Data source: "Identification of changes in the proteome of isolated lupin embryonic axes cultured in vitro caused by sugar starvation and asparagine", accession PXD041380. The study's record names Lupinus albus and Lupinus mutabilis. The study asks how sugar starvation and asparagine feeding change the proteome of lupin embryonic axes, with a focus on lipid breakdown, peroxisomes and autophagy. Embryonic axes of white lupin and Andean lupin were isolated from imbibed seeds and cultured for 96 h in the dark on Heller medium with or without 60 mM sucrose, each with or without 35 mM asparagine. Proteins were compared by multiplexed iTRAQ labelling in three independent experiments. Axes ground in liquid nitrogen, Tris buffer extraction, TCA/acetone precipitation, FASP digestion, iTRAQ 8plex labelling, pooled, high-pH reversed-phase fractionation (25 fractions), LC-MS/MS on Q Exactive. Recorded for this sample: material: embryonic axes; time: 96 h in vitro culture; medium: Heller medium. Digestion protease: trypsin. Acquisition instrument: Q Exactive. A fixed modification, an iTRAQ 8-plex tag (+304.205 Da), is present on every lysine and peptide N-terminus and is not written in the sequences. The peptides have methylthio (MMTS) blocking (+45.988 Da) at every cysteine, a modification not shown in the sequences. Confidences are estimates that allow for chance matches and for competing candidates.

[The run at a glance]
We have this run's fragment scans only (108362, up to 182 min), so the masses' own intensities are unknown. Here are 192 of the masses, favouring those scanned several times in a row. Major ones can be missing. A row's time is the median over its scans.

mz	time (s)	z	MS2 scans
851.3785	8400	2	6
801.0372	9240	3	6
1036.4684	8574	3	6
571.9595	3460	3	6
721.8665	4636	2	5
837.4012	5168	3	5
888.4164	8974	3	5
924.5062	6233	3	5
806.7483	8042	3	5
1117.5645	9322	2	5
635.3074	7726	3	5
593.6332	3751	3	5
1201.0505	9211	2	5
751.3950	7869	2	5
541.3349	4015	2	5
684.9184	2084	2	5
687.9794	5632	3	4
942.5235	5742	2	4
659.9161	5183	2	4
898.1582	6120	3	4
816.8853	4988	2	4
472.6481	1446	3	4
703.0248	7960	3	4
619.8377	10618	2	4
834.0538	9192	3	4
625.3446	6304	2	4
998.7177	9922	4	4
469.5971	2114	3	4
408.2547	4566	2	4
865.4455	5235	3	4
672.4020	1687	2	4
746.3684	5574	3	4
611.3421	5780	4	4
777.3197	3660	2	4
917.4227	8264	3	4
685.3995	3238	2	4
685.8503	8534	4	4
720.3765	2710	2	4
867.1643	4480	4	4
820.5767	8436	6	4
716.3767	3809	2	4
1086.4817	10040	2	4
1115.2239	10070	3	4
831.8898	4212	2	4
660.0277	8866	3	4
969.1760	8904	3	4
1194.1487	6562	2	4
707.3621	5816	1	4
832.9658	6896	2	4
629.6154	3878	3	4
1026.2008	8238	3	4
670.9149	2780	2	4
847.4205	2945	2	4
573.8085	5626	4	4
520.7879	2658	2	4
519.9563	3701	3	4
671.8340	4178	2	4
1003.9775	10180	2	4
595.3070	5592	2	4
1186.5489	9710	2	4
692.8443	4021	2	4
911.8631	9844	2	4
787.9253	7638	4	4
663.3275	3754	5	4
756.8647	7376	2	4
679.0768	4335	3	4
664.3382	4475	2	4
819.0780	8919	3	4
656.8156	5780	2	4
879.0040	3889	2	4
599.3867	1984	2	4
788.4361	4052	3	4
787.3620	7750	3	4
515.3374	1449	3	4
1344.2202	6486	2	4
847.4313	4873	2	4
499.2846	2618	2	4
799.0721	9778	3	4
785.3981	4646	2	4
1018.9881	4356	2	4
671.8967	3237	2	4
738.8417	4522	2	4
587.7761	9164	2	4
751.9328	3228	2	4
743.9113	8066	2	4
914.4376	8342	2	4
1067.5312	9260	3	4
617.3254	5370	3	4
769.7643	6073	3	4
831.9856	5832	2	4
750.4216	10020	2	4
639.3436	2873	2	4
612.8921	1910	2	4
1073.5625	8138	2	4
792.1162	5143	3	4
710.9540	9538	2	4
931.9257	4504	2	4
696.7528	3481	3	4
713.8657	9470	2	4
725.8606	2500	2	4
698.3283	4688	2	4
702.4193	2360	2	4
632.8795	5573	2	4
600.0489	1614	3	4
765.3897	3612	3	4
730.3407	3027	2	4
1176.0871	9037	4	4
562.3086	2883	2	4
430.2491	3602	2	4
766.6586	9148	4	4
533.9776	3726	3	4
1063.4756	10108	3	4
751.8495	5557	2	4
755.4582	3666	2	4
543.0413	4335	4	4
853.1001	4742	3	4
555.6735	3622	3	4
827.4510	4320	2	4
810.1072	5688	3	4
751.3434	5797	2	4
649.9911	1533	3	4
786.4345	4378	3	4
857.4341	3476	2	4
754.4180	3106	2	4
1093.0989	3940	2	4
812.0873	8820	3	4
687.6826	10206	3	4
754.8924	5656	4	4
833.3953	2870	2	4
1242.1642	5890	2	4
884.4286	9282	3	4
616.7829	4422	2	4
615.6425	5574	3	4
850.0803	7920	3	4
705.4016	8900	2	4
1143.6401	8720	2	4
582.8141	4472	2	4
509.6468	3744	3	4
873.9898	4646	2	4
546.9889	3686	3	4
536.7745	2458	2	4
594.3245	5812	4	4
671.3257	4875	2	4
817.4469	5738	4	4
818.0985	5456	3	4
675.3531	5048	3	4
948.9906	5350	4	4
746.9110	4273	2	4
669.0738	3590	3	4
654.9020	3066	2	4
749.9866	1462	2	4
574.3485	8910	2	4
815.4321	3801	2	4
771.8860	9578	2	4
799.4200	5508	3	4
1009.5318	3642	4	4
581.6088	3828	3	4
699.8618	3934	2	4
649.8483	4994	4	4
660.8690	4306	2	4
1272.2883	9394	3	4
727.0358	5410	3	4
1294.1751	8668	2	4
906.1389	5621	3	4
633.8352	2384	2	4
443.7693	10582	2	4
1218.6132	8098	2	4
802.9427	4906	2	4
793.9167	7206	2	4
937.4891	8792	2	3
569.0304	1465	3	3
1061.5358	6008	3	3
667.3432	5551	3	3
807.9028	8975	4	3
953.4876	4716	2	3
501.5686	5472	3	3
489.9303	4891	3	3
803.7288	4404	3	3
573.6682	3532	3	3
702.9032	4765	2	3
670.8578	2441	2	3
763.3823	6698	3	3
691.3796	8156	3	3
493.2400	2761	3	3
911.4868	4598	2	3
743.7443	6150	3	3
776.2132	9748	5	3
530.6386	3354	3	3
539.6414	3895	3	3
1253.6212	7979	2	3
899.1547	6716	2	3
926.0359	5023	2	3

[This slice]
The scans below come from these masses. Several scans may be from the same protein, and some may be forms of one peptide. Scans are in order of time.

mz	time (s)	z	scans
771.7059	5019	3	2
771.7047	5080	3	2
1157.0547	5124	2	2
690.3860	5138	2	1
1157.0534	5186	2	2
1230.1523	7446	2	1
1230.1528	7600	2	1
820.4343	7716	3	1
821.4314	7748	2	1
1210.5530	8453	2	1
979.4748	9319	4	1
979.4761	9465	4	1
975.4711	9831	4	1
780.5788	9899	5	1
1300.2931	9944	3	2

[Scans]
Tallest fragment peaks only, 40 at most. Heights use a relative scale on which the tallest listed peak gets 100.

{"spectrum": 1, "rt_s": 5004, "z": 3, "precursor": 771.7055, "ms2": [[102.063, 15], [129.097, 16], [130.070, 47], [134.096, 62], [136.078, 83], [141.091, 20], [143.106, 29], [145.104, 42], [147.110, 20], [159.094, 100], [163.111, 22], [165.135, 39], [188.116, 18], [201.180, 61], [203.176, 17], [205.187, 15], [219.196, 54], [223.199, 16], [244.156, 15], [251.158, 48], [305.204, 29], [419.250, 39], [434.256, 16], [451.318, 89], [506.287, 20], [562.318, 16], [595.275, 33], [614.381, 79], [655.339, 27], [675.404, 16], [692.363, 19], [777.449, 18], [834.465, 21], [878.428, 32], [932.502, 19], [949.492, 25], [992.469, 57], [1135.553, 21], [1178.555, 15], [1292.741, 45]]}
Annotation: 451.318: y1 | 614.381: y2 | 777.449: y3 | 834.465: y4 | 949.492: y5 | 1135.553: y7 | 419.250: b1 | 506.287: b2 | 692.363: b3 | 878.428: b5 | 992.469: b6 | 1178.555: b7 | 136.078: imm(Y) | 159.094: imm(W)
Top candidate: NSWGENWGEDGYYK - secure

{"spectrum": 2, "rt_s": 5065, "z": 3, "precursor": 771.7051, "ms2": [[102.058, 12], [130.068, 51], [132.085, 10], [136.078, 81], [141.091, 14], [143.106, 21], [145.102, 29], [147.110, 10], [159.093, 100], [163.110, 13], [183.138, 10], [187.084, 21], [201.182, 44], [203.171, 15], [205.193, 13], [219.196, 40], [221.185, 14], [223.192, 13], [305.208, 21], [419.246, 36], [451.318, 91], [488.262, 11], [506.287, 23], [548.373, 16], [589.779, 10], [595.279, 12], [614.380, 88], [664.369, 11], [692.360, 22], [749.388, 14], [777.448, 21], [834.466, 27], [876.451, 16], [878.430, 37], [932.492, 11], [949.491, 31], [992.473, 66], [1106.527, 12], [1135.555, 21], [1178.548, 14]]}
Same precursor as scan 1. Recurring here: scan 1's b6, b7, y1, y2, y3, y4, y5 and y7.
Annotation: 451.318: y1 | 614.380: y2 | 777.448: y3 | 834.466: y4 | 949.491: y5 | 1135.555: y7 | 506.287: b2 | 692.360: b3 | 749.388: b4 | 878.430: b5 | 992.473: b6 | 1178.548: b7 | 664.369: a3 | 159.093: imm(W)
Top candidate: NSWGENWGEDGYYK - secure

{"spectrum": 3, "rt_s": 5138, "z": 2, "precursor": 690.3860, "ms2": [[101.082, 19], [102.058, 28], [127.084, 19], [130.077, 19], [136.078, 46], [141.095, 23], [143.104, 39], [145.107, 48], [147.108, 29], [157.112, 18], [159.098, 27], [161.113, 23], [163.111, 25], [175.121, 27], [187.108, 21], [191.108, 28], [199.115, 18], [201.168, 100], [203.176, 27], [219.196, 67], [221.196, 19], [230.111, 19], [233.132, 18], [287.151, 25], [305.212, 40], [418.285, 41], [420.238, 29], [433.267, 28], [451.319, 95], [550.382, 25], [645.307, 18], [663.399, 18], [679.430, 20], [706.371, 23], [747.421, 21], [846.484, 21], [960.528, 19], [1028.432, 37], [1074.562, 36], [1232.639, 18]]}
Annotation: none
Top candidate: unknown

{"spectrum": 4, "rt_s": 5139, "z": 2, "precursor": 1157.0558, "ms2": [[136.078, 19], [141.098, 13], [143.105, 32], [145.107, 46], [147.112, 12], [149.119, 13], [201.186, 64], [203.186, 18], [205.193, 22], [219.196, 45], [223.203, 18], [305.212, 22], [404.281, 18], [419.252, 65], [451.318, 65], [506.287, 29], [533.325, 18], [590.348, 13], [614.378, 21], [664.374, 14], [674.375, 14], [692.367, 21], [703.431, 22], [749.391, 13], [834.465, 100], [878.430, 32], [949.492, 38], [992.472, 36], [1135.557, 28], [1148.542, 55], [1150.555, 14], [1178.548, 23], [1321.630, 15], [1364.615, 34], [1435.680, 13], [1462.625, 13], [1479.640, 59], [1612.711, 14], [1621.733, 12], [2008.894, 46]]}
Same neutral mass as scan 1, at another charge, but 2 min later. The peaks in common include scan 1's b5, b6, b7, y1, y2, y4, y5 and y7.
Annotation: 451.318: y1 | 614.378: y2 | 834.465: y4 | 949.492: y5 | 1135.557: y7 | 1321.630: y8 | 1435.680: y9 | 1621.733: y11 | 419.252: b1 | 506.287: b2 | 692.367: b3 | 749.391: b4 | 878.430: b5 | 992.472: b6 | 1178.548: b7 | 1364.615: b9 | 1479.640: b10 | 1462.625: b10-NH3 | 664.374: a3 | 1150.555: a7 | 1148.542: precursor-NH3++ | 305.212: cleaved tag
Top candidate: NSWGENWGEDGYYK - secure

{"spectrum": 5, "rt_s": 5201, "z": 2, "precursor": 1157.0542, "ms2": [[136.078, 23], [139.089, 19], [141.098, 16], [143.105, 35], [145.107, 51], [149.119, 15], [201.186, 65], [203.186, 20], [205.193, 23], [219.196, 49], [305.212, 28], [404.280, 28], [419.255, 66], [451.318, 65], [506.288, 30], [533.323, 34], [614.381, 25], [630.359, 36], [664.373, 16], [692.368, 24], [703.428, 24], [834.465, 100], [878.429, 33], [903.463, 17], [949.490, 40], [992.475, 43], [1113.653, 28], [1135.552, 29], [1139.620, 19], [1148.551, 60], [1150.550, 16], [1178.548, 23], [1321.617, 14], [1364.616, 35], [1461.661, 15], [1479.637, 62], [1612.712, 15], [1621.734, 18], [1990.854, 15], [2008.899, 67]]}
The same neutral mass as scan 2, at another charge, but 2 min later. The peaks in common include scan 2's b5, b6, b7, y1, y2, y4, y5 and y7.
Annotation: 451.318: y1 | 614.381: y2 | 834.465: y4 | 949.490: y5 | 1135.552: y7 | 1321.617: y8 | 1621.734: y11 | 419.255: b1 | 506.288: b2 | 692.368: b3 | 878.429: b5 | 992.475: b6 | 1178.548: b7 | 1364.616: b9 | 1479.637: b10 | 664.373: a3 | 1150.550: a7 | 1148.551: precursor-NH3++ | 136.078: imm(Y) | 305.212: cleaved tag
Top candidate: NSWGENWGEDGYYK - secure

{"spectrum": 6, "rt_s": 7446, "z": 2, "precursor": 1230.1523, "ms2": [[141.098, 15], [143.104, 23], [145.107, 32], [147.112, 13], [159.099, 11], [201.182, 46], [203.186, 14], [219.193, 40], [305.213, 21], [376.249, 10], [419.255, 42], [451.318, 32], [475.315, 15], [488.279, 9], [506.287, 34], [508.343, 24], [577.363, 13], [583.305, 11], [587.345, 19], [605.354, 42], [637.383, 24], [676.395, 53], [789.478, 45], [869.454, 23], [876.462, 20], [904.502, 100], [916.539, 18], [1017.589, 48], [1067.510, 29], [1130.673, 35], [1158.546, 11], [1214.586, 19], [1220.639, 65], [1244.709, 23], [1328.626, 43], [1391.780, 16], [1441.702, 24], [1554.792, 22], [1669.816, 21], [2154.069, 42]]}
Annotation: 451.318: y1 | 508.343: y2 | 637.383: y3 | 1067.510: y7 | 1214.586: y8 | 1328.626: y9 | 1441.702: y10 | 1554.792: y11 | 1669.816: y12 | 419.255: b1 | 506.287: b2 | 605.354: b3 | 676.395: b4 | 789.478: b5 | 904.502: b6 | 1017.589: b7 | 1130.673: b8 | 1244.709: b9 | 1391.780: b10 | 488.279: b2-H2O | 587.345: b3-H2O | 577.363: a3 | 1220.639: precursor-H2O++ | 305.213: cleaved tag
Top candidate: NSVALDIINFGEEDEGK with an M+1 precursor - probable

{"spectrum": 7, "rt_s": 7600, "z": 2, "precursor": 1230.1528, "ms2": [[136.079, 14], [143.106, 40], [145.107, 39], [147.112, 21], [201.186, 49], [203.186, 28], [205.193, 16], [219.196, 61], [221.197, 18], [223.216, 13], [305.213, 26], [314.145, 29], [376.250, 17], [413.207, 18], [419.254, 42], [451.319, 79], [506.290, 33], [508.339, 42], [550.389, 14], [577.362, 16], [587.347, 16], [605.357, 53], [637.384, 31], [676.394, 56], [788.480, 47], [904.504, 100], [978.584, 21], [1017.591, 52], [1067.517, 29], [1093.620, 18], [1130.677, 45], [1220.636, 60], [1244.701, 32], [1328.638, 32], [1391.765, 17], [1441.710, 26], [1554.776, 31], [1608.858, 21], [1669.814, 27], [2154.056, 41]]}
Annotation: 451.319: y1 | 508.339: y2 | 637.384: y3 | 1067.517: y7 | 1328.638: y9 | 1441.710: y10 | 1554.776: y11 | 1669.814: y12 | 419.254: b1 | 506.290: b2 | 605.357: b3 | 676.394: b4 | 904.504: b6 | 1017.591: b7 | 1130.677: b8 | 1244.701: b9 | 1391.765: b10 | 587.347: b3-H2O | 577.362: a3 | 1220.636: precursor-H2O++ | 305.213: cleaved tag
Top candidate: NSVALDIINFGEEDEGK with an M+1 precursor - probable

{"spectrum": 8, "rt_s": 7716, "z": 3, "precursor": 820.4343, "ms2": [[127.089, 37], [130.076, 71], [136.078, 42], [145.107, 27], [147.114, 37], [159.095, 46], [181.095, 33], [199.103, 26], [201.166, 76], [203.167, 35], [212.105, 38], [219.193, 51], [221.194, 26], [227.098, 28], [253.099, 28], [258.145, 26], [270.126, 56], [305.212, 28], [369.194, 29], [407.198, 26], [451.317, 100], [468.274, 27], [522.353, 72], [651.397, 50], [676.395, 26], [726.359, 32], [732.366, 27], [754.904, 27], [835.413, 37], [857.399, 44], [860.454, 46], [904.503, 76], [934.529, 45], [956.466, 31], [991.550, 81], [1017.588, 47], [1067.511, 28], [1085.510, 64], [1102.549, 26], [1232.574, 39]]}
Annotation: 451.317: y1 | 1067.511: y7 | 676.395: b4 | 904.503: b6 | 1017.588: b7 | 305.212: cleaved tag
Top candidate: NSVALDIIDFGEEDEGK - favoured; alternatively NSVALDIINFGEEDEGK with an M+1 precursor - outside chance

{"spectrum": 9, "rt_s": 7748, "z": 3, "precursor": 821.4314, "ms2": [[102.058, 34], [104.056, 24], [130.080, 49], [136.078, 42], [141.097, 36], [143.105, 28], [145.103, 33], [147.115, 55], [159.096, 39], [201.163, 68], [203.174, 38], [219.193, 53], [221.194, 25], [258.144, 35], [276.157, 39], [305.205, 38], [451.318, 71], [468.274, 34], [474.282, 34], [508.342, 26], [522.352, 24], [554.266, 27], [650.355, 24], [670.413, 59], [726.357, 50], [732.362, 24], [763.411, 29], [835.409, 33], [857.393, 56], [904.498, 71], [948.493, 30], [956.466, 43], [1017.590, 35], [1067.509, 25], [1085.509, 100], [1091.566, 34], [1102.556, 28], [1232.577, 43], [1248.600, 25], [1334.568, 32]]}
Annotation: 451.318: y1 | 508.342: y2 | 1067.509: y7 | 904.498: b6 | 1017.590: b7
Top candidate: NSVALDIIDFGEEDEGK with an M+3 precursor - favoured

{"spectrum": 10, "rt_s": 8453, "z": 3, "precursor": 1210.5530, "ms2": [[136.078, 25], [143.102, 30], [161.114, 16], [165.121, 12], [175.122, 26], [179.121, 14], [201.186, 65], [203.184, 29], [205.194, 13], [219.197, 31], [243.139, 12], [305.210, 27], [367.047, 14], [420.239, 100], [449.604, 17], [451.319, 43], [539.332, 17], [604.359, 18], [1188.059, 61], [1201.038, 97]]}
Annotation: none
Top candidate: no confident match

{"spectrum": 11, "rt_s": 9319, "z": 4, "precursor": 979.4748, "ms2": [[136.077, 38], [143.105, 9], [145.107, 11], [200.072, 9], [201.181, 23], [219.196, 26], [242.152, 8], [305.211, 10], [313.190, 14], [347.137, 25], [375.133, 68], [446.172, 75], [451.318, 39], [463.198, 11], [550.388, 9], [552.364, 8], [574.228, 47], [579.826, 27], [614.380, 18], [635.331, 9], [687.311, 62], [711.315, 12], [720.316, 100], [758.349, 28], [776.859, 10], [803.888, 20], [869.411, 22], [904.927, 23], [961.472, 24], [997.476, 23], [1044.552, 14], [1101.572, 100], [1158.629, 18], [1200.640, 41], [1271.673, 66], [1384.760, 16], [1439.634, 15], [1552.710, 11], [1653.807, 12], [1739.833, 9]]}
Annotation: 451.318: y1 | 550.388: y2 | 579.826: y8++ | 803.888: y12++ | 869.411: y13++ | 904.927: y14++ | 961.472: y15++ | 635.331: b3 | 1439.634: b10 | 1552.710: b11 | 313.190: internal QAL | 305.211: cleaved tag
Top candidate: TNDLM(ox)DDENALLEQALAMSMDDPATSHDVK - probable

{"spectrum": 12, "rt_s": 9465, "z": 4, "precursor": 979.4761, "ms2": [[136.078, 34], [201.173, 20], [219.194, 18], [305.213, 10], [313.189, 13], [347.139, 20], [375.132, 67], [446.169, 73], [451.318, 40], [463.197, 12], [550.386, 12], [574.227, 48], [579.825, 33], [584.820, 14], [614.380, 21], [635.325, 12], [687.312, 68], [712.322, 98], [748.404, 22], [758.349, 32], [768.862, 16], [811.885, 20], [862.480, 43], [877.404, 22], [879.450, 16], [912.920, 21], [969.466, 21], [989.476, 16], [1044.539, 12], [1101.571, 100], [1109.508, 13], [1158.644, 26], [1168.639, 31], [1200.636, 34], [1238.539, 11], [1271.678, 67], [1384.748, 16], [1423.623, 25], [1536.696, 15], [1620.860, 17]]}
Same precursor as scan 11, but 2 min later. A modification may sit on another residue here, which would move the fragments between the two sites. The peaks in common include scan 11's b3, y1, y2 and y8++.
Annotation: 451.318: y1 | 550.386: y2 | 1158.644: y8 | 579.825: y8++ | 811.885: y12++ | 877.404: y13++ | 912.920: y14++ | 969.466: y15++ | 635.325: b3 | 748.404: b4 | 879.450: b5 | 1109.508: b7 | 1238.539: b8 | 1423.623: b10 | 1536.696: b11 | 313.189: internal QAL | 305.213: cleaved tag
Top candidate: TNDLMDDENALLEQALAMSM(ox)DDPATSHDVK - favoured; alternatively TNDLMDDENALLEQALAM(ox)SMDDPATSHDVK - outside chance

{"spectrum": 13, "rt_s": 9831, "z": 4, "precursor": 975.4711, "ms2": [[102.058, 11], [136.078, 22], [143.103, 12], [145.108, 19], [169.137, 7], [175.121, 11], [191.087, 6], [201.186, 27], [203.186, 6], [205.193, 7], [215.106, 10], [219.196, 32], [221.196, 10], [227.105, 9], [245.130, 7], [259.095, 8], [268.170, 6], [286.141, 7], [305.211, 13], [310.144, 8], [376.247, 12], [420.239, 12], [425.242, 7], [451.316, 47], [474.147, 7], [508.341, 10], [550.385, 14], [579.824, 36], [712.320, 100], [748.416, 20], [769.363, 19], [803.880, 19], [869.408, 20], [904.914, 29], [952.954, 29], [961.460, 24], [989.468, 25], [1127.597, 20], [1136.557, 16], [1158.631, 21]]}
Relative to scan 11, the neutral mass is about 16.01 Da lighter. Recurring here: that scan's y1, y2, y8++, y12++, y13++, y14++ and y15++.
Annotation: 451.316: y1 | 550.385: y2 | 1158.631: y8 | 579.824: y8++ | 803.880: y12++ | 869.408: y13++ | 904.914: y14++ | 961.460: y15++ | 748.416: b4 | 952.954: y15-NH3++ | 474.147: internal DDEN | 305.211: cleaved tag
Top candidate: TNDLMDDENALLEQALAMSMDDPATSHDVK - probable

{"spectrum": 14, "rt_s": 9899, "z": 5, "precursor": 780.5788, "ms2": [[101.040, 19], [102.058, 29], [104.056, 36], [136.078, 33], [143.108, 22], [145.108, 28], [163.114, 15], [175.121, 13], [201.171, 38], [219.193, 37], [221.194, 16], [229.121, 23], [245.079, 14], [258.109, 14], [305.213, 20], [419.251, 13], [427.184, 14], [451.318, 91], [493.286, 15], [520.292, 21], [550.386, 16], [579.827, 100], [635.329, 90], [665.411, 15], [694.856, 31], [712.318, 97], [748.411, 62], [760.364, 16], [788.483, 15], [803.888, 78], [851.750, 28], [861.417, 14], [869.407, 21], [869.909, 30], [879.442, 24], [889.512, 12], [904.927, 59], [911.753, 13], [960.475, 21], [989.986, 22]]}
Same neutral mass as scan 13, in a different charge state. Recurring here: that scan's b4, y1, y2, y8++, y12++, y13++ and y14++.
Annotation: 451.318: y1 | 550.386: y2 | 665.411: y3 | 889.512: y5 | 579.827: y8++ | 694.856: y10++ | 760.364: y11++ | 803.888: y12++ | 869.407: y13++ | 904.927: y14++ | 635.329: b3 | 748.411: b4 | 879.442: b5 | 258.109: internal EQ | 305.213: cleaved tag | 869.909: y13++ isotope
Top candidate: TNDLMDDENALLEQALAMSMDDPATSHDVK - probable

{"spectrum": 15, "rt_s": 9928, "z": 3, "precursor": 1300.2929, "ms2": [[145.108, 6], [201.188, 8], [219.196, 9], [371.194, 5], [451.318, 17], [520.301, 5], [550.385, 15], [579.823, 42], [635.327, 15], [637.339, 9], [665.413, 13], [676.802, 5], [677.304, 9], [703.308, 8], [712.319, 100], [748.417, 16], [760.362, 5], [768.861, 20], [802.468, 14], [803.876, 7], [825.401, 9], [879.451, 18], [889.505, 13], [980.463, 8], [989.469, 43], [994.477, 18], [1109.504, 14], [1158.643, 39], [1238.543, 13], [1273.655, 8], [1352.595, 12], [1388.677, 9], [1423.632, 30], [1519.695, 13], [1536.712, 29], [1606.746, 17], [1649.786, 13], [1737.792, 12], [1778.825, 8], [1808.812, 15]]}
Same neutral mass as scan 14, in a different charge state and at about the same time. Shared peaks include that scan's b5, y1, y2, y3, y5, y8++, y11++ and y12++.
Annotation: 451.318: y1 | 550.385: y2 | 665.413: y3 | 802.468: y4 | 889.505: y5 | 1158.643: y8 | 579.823: y8++ | 1273.655: y9 | 637.339: y9++ | 1388.677: y10 | 760.362: y11++ | 1606.746: y12 | 803.876: y12++ | 1737.792: y13 | 1808.812: y14 | 520.301: b2 | 635.327: b3 | 748.417: b4 | 879.451: b5 | 994.477: b6 | 1109.504: b7 | 1238.543: b8 | 1352.595: b9 | 1423.632: b10 | 1536.712: b11 | 1649.786: b12 | 1778.825: b13 | 1519.695: b11-NH3 | 371.194: internal LEQ
Top candidate: TNDLMDDENALLEQALAMSMDDPATSHDVK - secure

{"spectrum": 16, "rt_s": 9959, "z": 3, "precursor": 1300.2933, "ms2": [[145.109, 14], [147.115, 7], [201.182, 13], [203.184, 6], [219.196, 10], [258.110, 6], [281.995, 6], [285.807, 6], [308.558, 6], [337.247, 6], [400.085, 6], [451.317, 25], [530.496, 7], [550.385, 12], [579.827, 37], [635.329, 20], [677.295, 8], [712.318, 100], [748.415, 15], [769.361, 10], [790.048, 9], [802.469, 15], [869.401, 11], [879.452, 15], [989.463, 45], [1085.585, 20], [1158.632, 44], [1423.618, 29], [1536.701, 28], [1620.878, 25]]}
Same neutral mass as scan 14, at another charge. The peaks in common include scan 14's b3, b4, b5, y1, y2, y8++ and y13++.
Annotation: 451.317: y1 | 550.385: y2 | 802.469: y4 | 1158.632: y8 | 579.827: y8++ | 869.401: y13++ | 635.329: b3 | 748.415: b4 | 879.452: b5 | 1423.618: b10 | 1536.701: b11
Top candidate: TNDLMDDENALLEQALAMSMDDPATSHDVK - probable

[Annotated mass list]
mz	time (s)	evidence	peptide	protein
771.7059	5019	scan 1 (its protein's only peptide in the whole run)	NSWGENWGEDGYYK	Cysteine proteinase (A0AAV1XMI4) (rests on one peptide)
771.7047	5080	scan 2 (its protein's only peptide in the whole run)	NSWGENWGEDGYYK	Cysteine proteinase (A0AAV1XMI4) (rests on one peptide)
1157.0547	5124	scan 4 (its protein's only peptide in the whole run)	NSWGENWGEDGYYK	Cysteine proteinase (A0AAV1XMI4) (rests on one peptide)
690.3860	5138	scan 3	not assigned	-
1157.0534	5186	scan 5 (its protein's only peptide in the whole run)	NSWGENWGEDGYYK	Cysteine proteinase (A0AAV1XMI4) (rests on one peptide)
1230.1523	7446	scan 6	NSVALDIINFGEEDEGK with an M+1 precursor	26S proteasome non-ATPase regulatory subunit 4 homolog (A0A6A4PYH7)
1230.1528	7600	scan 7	NSVALDIINFGEEDEGK with an M+1 precursor	26S proteasome non-ATPase regulatory subunit 4 homolog (A0A6A4PYH7)
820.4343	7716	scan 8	NSVALDIIDFGEEDEGK (uncertain)	26S proteasome non-ATPase regulatory subunit 4 homolog (A0A6A4P9J0), if the peptide is right
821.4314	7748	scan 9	NSVALDIIDFGEEDEGK with an M+3 precursor (uncertain)	26S proteasome non-ATPase regulatory subunit 4 homolog (A0A6A4P9J0), if the peptide is right
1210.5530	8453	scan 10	not assigned	-
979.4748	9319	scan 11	TNDLM(ox)DDENALLEQALAMSMDDPATSHDVK	26S proteasome non-ATPase regulatory subunit 4 homolog (A0A6A4P9J0)
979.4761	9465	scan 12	TNDLMDDENALLEQALAMSM(ox)DDPATSHDVK (site uncertain)	26S proteasome non-ATPase regulatory subunit 4 homolog (A0A6A4P9J0)
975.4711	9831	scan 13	TNDLMDDENALLEQALAMSMDDPATSHDVK	26S proteasome non-ATPase regulatory subunit 4 homolog (A0A6A4P9J0)
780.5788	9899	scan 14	TNDLMDDENALLEQALAMSMDDPATSHDVK	26S proteasome non-ATPase regulatory subunit 4 homolog (A0A6A4P9J0)
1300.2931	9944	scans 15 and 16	TNDLMDDENALLEQALAMSMDDPATSHDVK	26S proteasome non-ATPase regulatory subunit 4 homolog (A0A6A4P9J0)